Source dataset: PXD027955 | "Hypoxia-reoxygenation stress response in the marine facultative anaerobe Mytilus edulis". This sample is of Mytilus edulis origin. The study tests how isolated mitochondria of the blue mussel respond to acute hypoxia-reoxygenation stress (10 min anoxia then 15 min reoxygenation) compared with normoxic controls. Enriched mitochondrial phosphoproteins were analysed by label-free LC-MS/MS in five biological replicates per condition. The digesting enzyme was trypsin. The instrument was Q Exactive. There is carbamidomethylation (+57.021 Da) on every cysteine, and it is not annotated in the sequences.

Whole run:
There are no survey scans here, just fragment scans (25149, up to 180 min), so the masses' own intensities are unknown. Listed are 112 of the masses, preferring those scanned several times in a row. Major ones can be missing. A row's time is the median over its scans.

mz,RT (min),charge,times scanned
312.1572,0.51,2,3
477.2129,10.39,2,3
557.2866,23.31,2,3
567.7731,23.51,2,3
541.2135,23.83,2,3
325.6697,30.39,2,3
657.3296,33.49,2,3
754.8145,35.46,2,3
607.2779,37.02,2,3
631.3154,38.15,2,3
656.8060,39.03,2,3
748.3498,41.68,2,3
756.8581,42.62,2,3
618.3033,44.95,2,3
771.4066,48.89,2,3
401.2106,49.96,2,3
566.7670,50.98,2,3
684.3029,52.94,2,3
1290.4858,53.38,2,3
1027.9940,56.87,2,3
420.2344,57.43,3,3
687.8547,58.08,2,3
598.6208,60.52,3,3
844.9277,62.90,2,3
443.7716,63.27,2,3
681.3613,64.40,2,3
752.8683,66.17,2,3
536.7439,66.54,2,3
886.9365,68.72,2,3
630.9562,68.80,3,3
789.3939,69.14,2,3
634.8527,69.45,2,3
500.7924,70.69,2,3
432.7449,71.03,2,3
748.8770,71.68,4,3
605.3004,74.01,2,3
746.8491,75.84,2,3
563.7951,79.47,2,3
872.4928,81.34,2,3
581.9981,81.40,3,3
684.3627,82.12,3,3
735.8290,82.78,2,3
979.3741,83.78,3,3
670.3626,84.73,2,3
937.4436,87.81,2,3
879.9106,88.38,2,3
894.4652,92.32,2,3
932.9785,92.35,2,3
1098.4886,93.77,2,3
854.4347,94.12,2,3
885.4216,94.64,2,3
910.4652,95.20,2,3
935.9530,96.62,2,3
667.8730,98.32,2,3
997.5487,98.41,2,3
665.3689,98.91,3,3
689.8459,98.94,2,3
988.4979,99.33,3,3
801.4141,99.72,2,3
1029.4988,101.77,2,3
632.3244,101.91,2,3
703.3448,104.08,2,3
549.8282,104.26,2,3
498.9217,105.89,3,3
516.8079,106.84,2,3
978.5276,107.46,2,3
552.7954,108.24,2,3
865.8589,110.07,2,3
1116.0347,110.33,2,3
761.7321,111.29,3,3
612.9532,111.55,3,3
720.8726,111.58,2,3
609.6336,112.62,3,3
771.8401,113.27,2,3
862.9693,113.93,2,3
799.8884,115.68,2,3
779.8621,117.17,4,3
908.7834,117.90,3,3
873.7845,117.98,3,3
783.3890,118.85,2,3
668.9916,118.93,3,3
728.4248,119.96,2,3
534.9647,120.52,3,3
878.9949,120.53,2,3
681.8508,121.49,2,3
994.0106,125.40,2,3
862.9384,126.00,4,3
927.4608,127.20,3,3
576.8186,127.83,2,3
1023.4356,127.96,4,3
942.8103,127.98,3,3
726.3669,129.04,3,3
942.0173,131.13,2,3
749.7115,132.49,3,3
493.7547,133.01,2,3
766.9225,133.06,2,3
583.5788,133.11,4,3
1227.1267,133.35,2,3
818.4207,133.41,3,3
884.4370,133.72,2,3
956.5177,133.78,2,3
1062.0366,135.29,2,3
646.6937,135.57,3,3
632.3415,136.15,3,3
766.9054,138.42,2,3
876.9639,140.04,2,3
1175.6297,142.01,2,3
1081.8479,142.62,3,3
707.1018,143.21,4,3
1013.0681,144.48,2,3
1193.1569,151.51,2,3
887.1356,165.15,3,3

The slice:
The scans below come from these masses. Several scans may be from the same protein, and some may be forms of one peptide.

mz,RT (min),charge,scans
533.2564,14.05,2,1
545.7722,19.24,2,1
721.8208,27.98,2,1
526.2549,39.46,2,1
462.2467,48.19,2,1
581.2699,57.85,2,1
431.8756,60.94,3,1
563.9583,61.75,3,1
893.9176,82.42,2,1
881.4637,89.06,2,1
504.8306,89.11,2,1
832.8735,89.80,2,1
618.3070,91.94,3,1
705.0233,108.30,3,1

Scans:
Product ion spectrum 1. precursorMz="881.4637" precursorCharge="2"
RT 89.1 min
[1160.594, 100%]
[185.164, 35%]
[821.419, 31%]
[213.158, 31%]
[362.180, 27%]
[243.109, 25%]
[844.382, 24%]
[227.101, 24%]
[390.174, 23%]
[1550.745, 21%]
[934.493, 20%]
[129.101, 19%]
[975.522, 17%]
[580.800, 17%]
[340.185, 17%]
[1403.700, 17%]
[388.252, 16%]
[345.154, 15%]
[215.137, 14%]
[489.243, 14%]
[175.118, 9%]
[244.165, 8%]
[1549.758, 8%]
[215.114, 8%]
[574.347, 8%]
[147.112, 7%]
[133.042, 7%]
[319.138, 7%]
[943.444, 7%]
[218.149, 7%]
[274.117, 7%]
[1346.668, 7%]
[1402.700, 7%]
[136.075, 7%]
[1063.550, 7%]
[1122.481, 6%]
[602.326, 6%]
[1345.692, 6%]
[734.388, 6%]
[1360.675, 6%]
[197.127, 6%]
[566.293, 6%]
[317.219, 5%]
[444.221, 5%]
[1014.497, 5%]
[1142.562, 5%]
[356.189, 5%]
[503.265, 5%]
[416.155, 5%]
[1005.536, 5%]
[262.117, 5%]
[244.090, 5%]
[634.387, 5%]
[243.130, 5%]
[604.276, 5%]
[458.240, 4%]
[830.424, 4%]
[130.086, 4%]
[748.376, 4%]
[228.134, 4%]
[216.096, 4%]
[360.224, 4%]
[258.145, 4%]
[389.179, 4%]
Potential peptides: {"IVFGGGAPEISCSVAVAK": "confident, 99%"}
From: T-complex protein 1 subunit epsilon (MEDL_1401, A0A8S3PRI9)
Interpreted peaks: y11 at 1160.594, a2 at 185.164, y8 at 821.419, b2 at 213.158, internal-GGGA at 243.109, internal-PE at 227.101, y9 at 934.493, y1-H2O at 129.101, y11 2+ at 580.800, internal-PEI at 340.185, y4 at 388.252, internal-EI-CO at 215.137, y16 at 1549.758, y6 at 574.347, y1 at 147.112, C(cam) immonium at 133.042, internal-FGGG at 319.138, y2 at 218.149, y15 at 1402.700, y10 at 1063.550, b7 at 602.326, y14 at 1345.692, y7 at 734.388, y3 at 317.219, internal-FGG at 262.117, internal-EI at 243.130, y1-NH3 at 130.086, b3 at 360.224, internal-SVA at 258.145

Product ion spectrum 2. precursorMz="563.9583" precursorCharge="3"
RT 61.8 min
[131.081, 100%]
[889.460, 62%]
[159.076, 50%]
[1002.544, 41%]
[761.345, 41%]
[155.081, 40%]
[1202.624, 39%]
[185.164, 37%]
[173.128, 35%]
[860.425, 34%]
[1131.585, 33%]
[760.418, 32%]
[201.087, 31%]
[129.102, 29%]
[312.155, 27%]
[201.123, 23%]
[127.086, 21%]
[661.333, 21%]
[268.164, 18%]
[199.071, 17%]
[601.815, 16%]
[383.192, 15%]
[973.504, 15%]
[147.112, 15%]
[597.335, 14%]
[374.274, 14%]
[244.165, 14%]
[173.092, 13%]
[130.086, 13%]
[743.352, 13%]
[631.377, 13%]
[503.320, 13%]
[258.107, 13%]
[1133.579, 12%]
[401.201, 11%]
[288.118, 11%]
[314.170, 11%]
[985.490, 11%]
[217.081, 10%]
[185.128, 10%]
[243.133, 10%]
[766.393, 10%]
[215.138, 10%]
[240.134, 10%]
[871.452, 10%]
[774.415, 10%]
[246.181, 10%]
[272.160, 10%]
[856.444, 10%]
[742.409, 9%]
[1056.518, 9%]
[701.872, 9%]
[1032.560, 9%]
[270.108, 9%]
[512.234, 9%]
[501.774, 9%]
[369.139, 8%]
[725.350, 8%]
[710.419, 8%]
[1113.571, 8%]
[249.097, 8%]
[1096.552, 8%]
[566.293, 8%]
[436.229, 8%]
Potential peptides: {"SAESLAEIEEQEKVK": "confident, 99%"}
From: Vitelline envelope sperm lysin receptor C-terminal domain-containing protein (MEDL_50908, A0A8S3U4Q1)
Interpreted peaks: a2 at 131.081, y7 at 889.460, b2 at 159.076, y8 at 1002.544, y10 at 1202.624, internal-SL-CO at 173.128, y9 at 1131.585, y6 at 760.418, internal-AE at 201.087, y1-H2O at 129.102, internal-SL at 201.123, internal-ES-H2O at 199.071, y10 2+ at 601.815, y1 at 147.112, y3 at 374.274, internal-AE-CO at 173.092, y1-NH3 at 130.086, y5 at 631.377, y4 at 503.320, internal-EQ at 258.107, internal-AESL at 401.201, b3 at 288.118, internal-LAE at 314.170, internal-ES at 217.081, internal-LA at 185.128, internal-EI at 243.133, y13 2+ at 766.393, internal-EI-CO at 215.138, y7-H2O at 871.452, y2 at 246.181, internal-SLA at 272.160, y6-H2O at 742.409, y12 2+ at 701.872, b3-H2O at 270.108, y8 2+ at 501.774, y9-H2O at 1113.571, y9 2+ at 566.293, y7-H2O 2+ at 436.229

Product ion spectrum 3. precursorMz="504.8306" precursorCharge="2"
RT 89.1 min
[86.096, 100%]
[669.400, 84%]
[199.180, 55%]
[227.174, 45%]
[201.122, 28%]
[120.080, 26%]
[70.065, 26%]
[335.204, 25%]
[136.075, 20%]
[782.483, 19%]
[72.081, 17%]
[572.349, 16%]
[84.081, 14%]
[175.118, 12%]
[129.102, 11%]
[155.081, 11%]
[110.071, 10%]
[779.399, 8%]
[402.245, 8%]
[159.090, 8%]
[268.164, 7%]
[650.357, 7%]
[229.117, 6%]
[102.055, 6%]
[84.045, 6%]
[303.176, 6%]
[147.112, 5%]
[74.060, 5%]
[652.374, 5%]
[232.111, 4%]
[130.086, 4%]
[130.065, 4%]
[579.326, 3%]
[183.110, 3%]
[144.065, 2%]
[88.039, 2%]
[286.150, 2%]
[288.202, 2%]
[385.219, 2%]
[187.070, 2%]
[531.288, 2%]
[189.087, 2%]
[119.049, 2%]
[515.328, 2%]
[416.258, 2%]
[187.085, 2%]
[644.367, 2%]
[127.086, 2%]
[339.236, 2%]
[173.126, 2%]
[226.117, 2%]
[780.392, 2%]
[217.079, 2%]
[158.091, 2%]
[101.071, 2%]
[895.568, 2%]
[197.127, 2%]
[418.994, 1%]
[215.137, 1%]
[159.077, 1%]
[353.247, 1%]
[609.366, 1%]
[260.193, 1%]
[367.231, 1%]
Potential peptides: {"IIIPGIVGAR": "confident, 99%"}
From: Sulfite oxidase (MEDL_32307, A0A8S3SE39)
Interpreted peaks: L/I immonium at 86.096, y7 at 669.400, a2 at 199.180, b2 at 227.174, P immonium at 70.065, y7 2+ at 335.204, y8 at 782.483, V immonium at 72.081, y6 at 572.349, y1 at 175.118, internal-PG at 155.081, y4 at 402.245, internal-IPG at 268.164, y3 at 303.176, y7-NH3 at 652.374, y3-NH3 at 286.150, y4-NH3 at 385.219, y5 at 515.328, internal-PG-CO at 127.086, y1-NH3 at 158.091, y9 at 895.568, internal-PGIV at 367.231

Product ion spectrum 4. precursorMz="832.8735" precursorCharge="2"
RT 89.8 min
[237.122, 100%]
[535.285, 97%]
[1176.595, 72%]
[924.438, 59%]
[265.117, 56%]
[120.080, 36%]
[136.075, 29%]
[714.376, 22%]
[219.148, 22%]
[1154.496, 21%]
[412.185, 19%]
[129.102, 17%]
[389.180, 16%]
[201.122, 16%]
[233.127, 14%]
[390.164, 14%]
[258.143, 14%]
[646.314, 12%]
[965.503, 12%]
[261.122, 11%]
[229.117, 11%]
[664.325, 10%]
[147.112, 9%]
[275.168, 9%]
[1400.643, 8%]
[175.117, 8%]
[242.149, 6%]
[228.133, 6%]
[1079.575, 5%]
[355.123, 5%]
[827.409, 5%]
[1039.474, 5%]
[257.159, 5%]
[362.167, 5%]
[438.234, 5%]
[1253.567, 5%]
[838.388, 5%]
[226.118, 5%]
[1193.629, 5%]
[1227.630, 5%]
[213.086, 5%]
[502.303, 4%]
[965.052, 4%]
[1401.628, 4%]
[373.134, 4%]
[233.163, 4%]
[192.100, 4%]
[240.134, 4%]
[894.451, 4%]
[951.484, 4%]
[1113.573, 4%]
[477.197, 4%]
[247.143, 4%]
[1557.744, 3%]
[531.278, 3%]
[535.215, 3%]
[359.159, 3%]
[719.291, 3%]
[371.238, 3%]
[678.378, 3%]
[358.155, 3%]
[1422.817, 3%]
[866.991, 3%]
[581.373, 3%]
Potential peptides: {"TYFVDDPYEPYQK": "confident, 99%"}
From: Large ribosomal subunit protein bL35m (MEDL_49669, A0A8S3TU58)
Interpreted peaks: a2 at 237.122, y4 at 535.285, y7 at 924.438, b2 at 265.117, F immonium at 120.080, Y immonium at 136.075, internal-FV-CO at 219.148, y9 at 1154.496, b3 at 412.185, y1-H2O at 129.102, internal-PYQ at 389.180, internal-PY-CO at 233.127, internal-PYE at 390.164, y2-NH3 at 258.143, y5-H2O at 646.314, internal-PY at 261.122, y5 at 664.325, y1 at 147.112, y2 at 275.168, y11 at 1400.643, y8 at 1039.474, y2-H2O at 257.159, internal-FVD at 362.167, y3 at 438.234, y10 at 1253.567, internal-DP at 213.086, internal-FVDD at 477.197, internal-FV at 247.143

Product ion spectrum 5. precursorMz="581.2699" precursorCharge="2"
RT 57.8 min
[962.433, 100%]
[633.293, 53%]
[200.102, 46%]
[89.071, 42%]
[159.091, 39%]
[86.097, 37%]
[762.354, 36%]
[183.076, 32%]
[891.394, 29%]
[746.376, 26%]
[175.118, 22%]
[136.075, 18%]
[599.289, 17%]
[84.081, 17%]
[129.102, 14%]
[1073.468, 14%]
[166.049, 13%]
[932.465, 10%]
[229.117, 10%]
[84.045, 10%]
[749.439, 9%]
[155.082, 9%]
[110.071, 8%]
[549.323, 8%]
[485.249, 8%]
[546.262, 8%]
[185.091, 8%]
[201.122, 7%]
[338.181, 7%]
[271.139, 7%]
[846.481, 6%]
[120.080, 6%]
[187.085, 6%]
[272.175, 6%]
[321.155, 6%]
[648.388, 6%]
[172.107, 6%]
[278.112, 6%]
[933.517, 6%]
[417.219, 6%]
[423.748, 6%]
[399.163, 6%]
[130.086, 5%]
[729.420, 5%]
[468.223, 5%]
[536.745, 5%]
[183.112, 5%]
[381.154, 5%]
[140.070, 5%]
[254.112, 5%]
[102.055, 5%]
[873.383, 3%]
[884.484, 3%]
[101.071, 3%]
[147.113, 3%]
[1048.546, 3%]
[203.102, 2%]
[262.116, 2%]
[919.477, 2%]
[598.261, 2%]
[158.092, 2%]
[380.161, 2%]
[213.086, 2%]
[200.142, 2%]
Potential peptides: {"AQAEYNFYR": "confident, 99%"}
From: Reverse transcriptase domain-containing protein (MEDL_26480, A0A8S3S0S4)
Interpreted peaks: y7 at 962.433, b2 at 200.102, y5 at 762.354, b2-NH3 at 183.076, y6 at 891.394, y1 at 175.118, Y immonium at 136.075, y4 at 599.289, y8-NH3 at 1073.468, E-H2O immonium at 84.045, y3 at 485.249, y2 at 338.181, b3 at 271.139, F immonium at 120.080, y2-NH3 at 321.155, a2 at 172.107, internal-YN at 278.112, y3-NH3 at 468.223, y8-H2O 2+ at 536.745, b3-NH3 at 254.112, E immonium at 102.055, y6-H2O at 873.383, Q immonium at 101.071, internal-NF at 262.116, y1-NH3 at 158.092

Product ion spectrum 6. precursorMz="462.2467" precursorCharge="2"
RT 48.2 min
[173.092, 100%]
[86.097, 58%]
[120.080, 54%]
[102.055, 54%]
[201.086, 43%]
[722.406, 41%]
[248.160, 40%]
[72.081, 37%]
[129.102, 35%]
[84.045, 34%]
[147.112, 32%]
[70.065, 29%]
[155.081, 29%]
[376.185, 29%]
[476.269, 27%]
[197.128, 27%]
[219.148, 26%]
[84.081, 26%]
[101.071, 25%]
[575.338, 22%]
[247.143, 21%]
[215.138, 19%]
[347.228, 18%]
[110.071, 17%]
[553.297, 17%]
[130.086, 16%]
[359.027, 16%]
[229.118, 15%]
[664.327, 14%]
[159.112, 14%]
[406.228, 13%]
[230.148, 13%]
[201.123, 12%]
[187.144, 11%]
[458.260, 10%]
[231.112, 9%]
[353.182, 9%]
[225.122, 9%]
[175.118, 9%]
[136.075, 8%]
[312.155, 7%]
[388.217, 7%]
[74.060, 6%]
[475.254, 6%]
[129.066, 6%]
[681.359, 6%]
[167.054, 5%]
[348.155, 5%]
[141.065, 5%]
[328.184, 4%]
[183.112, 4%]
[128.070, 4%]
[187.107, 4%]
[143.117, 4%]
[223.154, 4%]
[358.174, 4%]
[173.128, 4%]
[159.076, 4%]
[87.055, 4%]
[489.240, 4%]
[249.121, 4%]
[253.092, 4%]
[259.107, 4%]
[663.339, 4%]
Potential peptides: {"ELQFGTTK": "probable, 95%"}
From: T-complex protein 1 subunit epsilon (MEDL_1401, A0A8S3PRI9)
Interpreted peaks: L/I immonium at 86.097, F immonium at 120.080, a1 at 102.055, y2 at 248.160, y1-H2O at 129.102, E-H2O immonium at 84.045, y1 at 147.112, K-NH3 immonium at 84.081, Q immonium at 101.071, a2 at 215.138, y5 at 553.297, y1-NH3 at 130.086, y6-NH3 at 664.327, y4 at 406.228, y2-H2O at 230.148, b3-H2O at 353.182, b2-H2O at 225.122, y4-H2O at 388.217, T immonium at 74.060, y6 at 681.359, y6-H2O at 663.339

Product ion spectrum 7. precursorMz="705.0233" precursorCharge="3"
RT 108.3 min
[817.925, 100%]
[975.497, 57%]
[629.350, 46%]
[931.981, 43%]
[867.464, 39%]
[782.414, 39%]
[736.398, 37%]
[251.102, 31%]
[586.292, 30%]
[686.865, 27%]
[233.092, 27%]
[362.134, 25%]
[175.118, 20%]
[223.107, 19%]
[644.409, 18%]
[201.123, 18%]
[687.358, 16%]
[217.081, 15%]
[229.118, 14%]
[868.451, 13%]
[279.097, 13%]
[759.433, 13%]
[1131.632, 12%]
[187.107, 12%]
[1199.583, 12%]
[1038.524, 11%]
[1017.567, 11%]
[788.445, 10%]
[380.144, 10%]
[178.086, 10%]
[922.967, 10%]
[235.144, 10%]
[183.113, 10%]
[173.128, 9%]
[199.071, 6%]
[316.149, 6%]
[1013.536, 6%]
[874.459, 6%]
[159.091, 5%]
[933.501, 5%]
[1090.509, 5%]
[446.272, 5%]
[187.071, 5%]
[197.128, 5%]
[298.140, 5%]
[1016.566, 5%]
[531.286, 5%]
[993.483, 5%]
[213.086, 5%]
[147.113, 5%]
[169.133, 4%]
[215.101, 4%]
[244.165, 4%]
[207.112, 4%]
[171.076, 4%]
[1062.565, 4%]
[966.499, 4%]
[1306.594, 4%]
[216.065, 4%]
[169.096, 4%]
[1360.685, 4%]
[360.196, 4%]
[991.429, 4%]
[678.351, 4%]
Potential peptides: {"YSEVYVDNLRDDVVAVTR": "confident, 99%"}
From: Glycogen debranching enzyme (MEDL_17032, A0A8S3R488)
Interpreted peaks: y14 2+ at 817.925, y17 2+ at 975.497, y11 2+ at 629.350, y16 2+ at 931.981, y15 2+ at 867.464, y13 2+ at 736.398, b2 at 251.102, y12 2+ at 686.865, b2-H2O at 233.092, b3-H2O at 362.134, y1 at 175.118, a2 at 223.107, y6 at 644.409, internal-VT at 201.123, internal-SE at 217.081, internal-EV at 229.118, y7 at 759.433, internal-VD-CO at 187.107, b3 at 380.144, y16-H2O 2+ at 922.967, internal-VT-H2O at 183.113, internal-VT-CO at 173.128, internal-SE-H2O at 199.071, internal-SEV at 316.149, y9-NH3 at 1013.536, y8 at 874.459, y4 at 446.272, internal-SEV-H2O at 298.140, internal-VD at 215.101, y17-H2O 2+ at 966.499, y12-NH3 2+ at 678.351

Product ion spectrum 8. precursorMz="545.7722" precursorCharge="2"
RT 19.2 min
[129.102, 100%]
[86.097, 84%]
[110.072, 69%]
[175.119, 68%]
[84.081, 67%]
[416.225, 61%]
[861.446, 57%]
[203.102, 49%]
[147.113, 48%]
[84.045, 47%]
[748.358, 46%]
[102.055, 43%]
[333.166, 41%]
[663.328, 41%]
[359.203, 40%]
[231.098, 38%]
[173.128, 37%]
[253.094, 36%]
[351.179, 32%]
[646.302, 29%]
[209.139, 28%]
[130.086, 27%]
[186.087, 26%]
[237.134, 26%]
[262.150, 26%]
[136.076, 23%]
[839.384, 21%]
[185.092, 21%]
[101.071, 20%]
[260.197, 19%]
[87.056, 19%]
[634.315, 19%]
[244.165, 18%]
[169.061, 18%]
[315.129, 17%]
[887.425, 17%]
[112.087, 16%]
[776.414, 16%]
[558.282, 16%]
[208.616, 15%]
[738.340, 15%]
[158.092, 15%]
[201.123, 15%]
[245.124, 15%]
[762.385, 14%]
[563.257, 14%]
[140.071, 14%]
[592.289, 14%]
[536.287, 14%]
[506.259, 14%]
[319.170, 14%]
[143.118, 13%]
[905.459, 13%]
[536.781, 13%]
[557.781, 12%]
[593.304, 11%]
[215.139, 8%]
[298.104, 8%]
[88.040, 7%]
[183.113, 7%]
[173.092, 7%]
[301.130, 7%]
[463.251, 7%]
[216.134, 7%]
Potential peptides: {"ANELAENTTK": "confident, 99%"}
From: RAPGEF1 (MEDL_10013, A0A8S3QKS1)
Interpreted peaks: y1-H2O at 129.102, L/I immonium at 86.097, K-NH3 immonium at 84.081, y1 at 147.113, E-H2O immonium at 84.045, E immonium at 102.055, y6 at 663.328, y6-NH3 at 646.302, y1-NH3 at 130.086, b2 at 186.087, N immonium at 87.056, b2-NH3 at 169.061, b3 at 315.129, y7 at 776.414, a2 at 158.092, y5 at 592.289, y8 at 905.459, b3-NH3 at 298.104, y4 at 463.251

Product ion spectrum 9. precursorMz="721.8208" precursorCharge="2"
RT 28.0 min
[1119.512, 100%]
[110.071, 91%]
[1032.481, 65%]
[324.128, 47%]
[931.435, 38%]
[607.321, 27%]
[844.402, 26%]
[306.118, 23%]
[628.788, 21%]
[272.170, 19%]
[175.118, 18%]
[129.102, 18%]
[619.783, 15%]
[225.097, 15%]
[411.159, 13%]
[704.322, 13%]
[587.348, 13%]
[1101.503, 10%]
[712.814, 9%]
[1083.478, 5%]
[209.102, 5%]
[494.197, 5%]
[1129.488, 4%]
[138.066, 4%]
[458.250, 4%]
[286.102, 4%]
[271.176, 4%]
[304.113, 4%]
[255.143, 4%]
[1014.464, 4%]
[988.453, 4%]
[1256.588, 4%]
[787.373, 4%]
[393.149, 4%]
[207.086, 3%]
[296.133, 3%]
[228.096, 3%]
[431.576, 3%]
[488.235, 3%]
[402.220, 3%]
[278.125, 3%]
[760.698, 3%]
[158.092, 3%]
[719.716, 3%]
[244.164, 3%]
Potential peptides: {"DAHSTSGSQNWPR": "confident, 99%"}
From: Protein kinase domain-containing protein (MEDL_5292, A0A8S3Q028)
Interpreted peaks: y10 at 1119.512, H immonium at 110.071, y9 at 1032.481, b3 at 324.128, y8 at 931.435, y7 at 844.402, b3-H2O at 306.118, y11 2+ at 628.788, y2 at 272.170, y1 at 175.118, y11-H2O 2+ at 619.783, internal-HS at 225.097, b4 at 411.159, y10-H2O at 1101.503, precursor-H2O 2+ at 712.814, internal-AH at 209.102, b5-H2O at 494.197, y3 at 458.250, y2-NH3 at 255.143, y9-H2O at 1014.464, b4-H2O at 393.149, internal-HS-H2O at 207.086, a3 at 296.133, y1-NH3 at 158.092

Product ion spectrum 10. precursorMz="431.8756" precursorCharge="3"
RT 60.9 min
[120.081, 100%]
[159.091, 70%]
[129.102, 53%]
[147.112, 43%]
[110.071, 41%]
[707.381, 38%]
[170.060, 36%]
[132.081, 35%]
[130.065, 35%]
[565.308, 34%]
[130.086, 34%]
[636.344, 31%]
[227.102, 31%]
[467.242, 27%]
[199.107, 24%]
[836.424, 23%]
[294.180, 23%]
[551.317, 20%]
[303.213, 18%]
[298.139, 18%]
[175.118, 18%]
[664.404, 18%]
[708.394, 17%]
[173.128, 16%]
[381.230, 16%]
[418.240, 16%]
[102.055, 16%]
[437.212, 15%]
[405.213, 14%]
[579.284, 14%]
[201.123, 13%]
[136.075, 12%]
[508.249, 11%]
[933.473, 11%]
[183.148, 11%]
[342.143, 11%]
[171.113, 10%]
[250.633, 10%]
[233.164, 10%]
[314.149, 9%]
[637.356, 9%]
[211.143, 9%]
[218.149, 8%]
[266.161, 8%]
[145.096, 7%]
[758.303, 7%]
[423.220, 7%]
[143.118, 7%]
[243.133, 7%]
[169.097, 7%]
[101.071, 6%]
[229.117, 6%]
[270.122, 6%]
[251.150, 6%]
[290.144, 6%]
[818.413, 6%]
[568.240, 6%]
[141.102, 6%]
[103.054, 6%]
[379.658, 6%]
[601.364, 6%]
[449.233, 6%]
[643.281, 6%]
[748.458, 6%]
Potential peptides: {"HKDFDDLEFK": "confident, 99%"}
From: Uncharacterized protein (MEDL_45509, A0A8S3TGV4)
Interpreted peaks: F immonium at 120.081, y1-H2O at 129.102, y1 at 147.112, H immonium at 110.071, y1-NH3 at 130.086, y2 at 294.180, E immonium at 102.055, y3-H2O at 405.213, b2 at 266.161, b6 at 758.303, y3 at 423.220, b6 2+ at 379.658, b5 at 643.281

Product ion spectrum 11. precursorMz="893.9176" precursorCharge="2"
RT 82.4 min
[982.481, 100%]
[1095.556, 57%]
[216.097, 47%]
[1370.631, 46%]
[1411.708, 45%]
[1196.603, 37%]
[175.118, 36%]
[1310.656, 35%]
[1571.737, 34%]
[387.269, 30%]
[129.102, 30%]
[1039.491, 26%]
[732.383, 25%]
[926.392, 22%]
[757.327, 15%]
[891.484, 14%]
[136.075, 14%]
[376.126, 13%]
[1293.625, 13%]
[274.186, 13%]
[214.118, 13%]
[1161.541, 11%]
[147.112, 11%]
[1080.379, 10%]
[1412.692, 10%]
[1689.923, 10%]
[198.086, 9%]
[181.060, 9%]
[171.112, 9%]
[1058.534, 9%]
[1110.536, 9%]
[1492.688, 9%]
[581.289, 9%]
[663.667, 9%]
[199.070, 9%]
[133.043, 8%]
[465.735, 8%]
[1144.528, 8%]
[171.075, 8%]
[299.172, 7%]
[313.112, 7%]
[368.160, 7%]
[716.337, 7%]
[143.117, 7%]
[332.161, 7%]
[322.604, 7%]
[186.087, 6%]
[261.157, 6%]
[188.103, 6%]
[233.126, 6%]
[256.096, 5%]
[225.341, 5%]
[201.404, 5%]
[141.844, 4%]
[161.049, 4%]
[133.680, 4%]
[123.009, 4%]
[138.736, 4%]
Potential peptides: {"SQCTNTLSYTEDVLR": "confident, 99%"}
From: Sjoegren syndrome/scleroderma autoantigen 1 (MEDL_18236, A0A8S3R7M4)
Interpreted peaks: y8 at 982.481, y9 at 1095.556, b2 at 216.097, y12 at 1411.708, y10 at 1196.603, y1 at 175.118, y11 at 1310.656, y13 at 1571.737, y3 at 387.269, y6 at 732.383, Y immonium at 136.075, b3 at 376.126, y11-NH3 at 1293.625, b2-H2O at 198.086, b2-NH3 at 199.070, C(cam) immonium at 133.043, a2 at 188.103

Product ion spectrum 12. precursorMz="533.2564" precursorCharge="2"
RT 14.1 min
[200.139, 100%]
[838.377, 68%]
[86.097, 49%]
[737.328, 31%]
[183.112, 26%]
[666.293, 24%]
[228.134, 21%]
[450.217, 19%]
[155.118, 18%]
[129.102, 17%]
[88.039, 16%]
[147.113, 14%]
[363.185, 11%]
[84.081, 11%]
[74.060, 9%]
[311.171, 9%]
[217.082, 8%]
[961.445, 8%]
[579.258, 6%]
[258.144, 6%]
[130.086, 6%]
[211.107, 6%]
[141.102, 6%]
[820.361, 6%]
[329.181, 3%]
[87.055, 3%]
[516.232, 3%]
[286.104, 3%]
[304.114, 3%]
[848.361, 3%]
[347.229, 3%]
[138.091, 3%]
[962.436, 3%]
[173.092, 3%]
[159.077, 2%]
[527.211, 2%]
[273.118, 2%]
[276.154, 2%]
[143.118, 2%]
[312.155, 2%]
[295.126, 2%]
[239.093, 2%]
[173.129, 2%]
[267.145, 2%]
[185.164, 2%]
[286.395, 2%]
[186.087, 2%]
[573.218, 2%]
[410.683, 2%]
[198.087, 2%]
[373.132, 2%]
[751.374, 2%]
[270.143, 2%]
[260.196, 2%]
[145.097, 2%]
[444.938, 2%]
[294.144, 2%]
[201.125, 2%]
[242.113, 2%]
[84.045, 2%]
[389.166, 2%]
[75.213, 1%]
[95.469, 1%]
Potential peptides: {"NLTASESSEK": "confident, 99%"}
From: Bicarbonate transporter-like transmembrane domain-containing protein (MEDL_56138, A0A8S3UN20)
Interpreted peaks: a2 at 200.139, y8 at 838.377, L/I immonium at 86.097, y7 at 737.328, y6 at 666.293, b2 at 228.134, y4 at 450.217, y1-H2O at 129.102, y1 at 147.113, y3 at 363.185, K-NH3 immonium at 84.081, T immonium at 74.060, b3-H2O at 311.171, internal-SE at 217.082, y5 at 579.258, y2-H2O at 258.144, y1-NH3 at 130.086, b2-NH3 at 211.107, y8-H2O at 820.361, b3 at 329.181, a1 at 87.055, internal-SES-H2O at 286.104, internal-SES at 304.114, internal-TA at 173.092, internal-AS at 159.077, y2 at 276.154, b3-NH3 at 312.155, y8-H2O 2+ at 410.683, internal-TA-CO at 145.097, E-H2O immonium at 84.045, internal-TASE at 389.166

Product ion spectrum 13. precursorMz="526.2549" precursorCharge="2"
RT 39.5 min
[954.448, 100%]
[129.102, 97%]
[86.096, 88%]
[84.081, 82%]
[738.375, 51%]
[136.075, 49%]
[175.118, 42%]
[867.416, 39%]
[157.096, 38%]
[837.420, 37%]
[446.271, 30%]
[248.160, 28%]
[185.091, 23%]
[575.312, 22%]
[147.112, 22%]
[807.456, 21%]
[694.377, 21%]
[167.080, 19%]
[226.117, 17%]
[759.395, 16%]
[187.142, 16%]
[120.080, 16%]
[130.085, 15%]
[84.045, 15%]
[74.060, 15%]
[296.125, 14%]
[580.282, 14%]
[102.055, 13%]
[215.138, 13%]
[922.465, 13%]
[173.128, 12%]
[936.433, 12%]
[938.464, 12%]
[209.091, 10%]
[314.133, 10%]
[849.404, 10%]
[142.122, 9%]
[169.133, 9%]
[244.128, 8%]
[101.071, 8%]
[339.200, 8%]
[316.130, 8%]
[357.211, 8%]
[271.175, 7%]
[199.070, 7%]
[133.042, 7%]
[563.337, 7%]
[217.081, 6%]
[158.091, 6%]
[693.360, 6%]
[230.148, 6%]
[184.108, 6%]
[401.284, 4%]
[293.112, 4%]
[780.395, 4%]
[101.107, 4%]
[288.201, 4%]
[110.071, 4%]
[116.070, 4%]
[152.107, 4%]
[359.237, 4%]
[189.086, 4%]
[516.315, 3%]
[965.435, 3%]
Potential peptides: {"PSEYESAIR": "confident, 99%"}
From: Band 7 domain-containing protein (MEDL_3242, A0A8S3PZF0)
Interpreted peaks: y8 at 954.448, L/I immonium at 86.096, y6 at 738.375, Y immonium at 136.075, y1 at 175.118, y7 at 867.416, a2 at 157.096, y4 at 446.271, b2 at 185.091, y5 at 575.312, b2-H2O at 167.080, E-H2O immonium at 84.045, b3-H2O at 296.125, E immonium at 102.055, y8-H2O at 936.433, b3 at 314.133, y7-H2O at 849.404, y2-NH3 at 271.175, internal-SE-H2O at 199.070, internal-SE at 217.081, y1-NH3 at 158.091, internal-EY at 293.112, y2 at 288.201, y3 at 359.237, internal-SE-CO at 189.086

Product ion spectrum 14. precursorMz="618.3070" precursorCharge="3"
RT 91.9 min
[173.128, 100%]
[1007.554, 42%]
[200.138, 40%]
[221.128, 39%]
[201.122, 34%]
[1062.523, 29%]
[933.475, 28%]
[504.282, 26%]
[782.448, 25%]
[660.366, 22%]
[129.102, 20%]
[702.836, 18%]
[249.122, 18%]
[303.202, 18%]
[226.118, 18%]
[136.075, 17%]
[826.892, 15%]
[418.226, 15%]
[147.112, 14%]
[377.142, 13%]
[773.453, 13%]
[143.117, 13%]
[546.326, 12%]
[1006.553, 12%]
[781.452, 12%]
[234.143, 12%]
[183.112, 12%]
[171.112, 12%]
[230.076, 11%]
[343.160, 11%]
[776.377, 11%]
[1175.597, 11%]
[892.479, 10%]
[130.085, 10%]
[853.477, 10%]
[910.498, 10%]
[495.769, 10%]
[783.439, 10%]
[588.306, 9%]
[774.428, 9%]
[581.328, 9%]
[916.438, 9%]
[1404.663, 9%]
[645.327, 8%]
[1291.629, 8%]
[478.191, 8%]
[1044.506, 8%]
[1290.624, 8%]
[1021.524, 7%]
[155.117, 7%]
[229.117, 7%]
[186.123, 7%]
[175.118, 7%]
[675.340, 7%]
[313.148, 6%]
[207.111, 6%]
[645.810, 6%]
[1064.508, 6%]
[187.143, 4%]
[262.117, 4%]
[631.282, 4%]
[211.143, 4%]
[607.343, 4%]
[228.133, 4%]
Potential peptides: {"SLTFNDLECLNKDGVK": "confident, 99%"}
From: Band 7 domain-containing protein (MEDL_3242, A0A8S3PZF0)
Interpreted peaks: a2 at 173.128, internal-LN-CO at 200.138, internal-TF-CO at 221.128, b2 at 201.122, y9 at 1062.523, y8 at 933.475, y6 at 660.366, y1-H2O at 129.102, y12 2+ at 702.836, internal-TF at 249.122, y3 at 303.202, y14 2+ at 826.892, y4 at 418.226, y1 at 147.112, internal-FND at 377.142, y7 at 773.453, y5 at 546.326, b2-H2O at 183.112, internal-ND at 230.076, internal-NDL at 343.160, y13 2+ at 776.377, y10 at 1175.597, y1-NH3 at 130.085, y10 2+ at 588.306, y8-NH3 at 916.438, y12 at 1404.663, y11 13C at 1291.629, internal-TFND at 478.191, y9-H2O at 1044.506, y11 at 1290.624, internal-DL at 229.117, y11 2+ at 645.810, internal-FN at 262.117, internal-LN at 228.133

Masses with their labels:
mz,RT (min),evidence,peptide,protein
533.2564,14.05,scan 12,NLTASESSEK,Bicarbonate transporter-like transmembrane domain-containing protein (A0A8S3UN20)
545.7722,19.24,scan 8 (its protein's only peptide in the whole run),ANELAENTTK,RAPGEF1 (A0A8S3QKS1) (rests on one peptide)
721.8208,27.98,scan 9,DAHSTSGSQNWPR,Protein kinase domain-containing protein (A0A8S3Q028)
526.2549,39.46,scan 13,PSEYESAIR,Band 7 domain-containing protein (A0A8S3PZF0)
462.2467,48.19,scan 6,ELQFGTTK,T-complex protein 1 subunit epsilon (A0A8S3PRI9)
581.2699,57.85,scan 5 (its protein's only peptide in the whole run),AQAEYNFYR,Reverse transcriptase domain-containing protein (A0A8S3S0S4) (rests on one peptide)
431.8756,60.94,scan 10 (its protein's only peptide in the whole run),HKDFDDLEFK,Uncharacterized protein (A0A8S3TGV4) (rests on one peptide)
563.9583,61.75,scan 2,SAESLAEIEEQEKVK,Vitelline envelope sperm lysin receptor C-terminal domain-containing protein (A0A8S3U4Q1)
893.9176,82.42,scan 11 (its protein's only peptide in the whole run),SQCTNTLSYTEDVLR,Sjoegren syndrome/scleroderma autoantigen 1 (A0A8S3R7M4) (rests on one peptide)
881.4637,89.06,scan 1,IVFGGGAPEISCSVAVAK,T-complex protein 1 subunit epsilon (A0A8S3PRI9)
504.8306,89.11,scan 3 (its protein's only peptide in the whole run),IIIPGIVGAR,Sulfite oxidase (A0A8S3SE39) (rests on one peptide)
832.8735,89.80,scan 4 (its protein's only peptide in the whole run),TYFVDDPYEPYQK,Large ribosomal subunit protein bL35m (A0A8S3TU58) (rests on one peptide)
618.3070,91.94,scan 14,SLTFNDLECLNKDGVK,Band 7 domain-containing protein (A0A8S3PZF0)
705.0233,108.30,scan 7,YSEVYVDNLRDDVVAVTR,Glycogen debranching enzyme (A0A8S3R488)

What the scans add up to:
- Scans 1 and 6: 2 peptides of T-complex protein 1 subunit epsilon (MEDL_1401, A0A8S3PRI9). These scans cover residues 361-368 and 418-435 of its 542 residues.
- Scans 13 and 14: 2 peptides of Band 7 domain-containing protein (MEDL_3242, A0A8S3PZF0). These scans cover residues 75-90 and 180-188 of its 298 residues.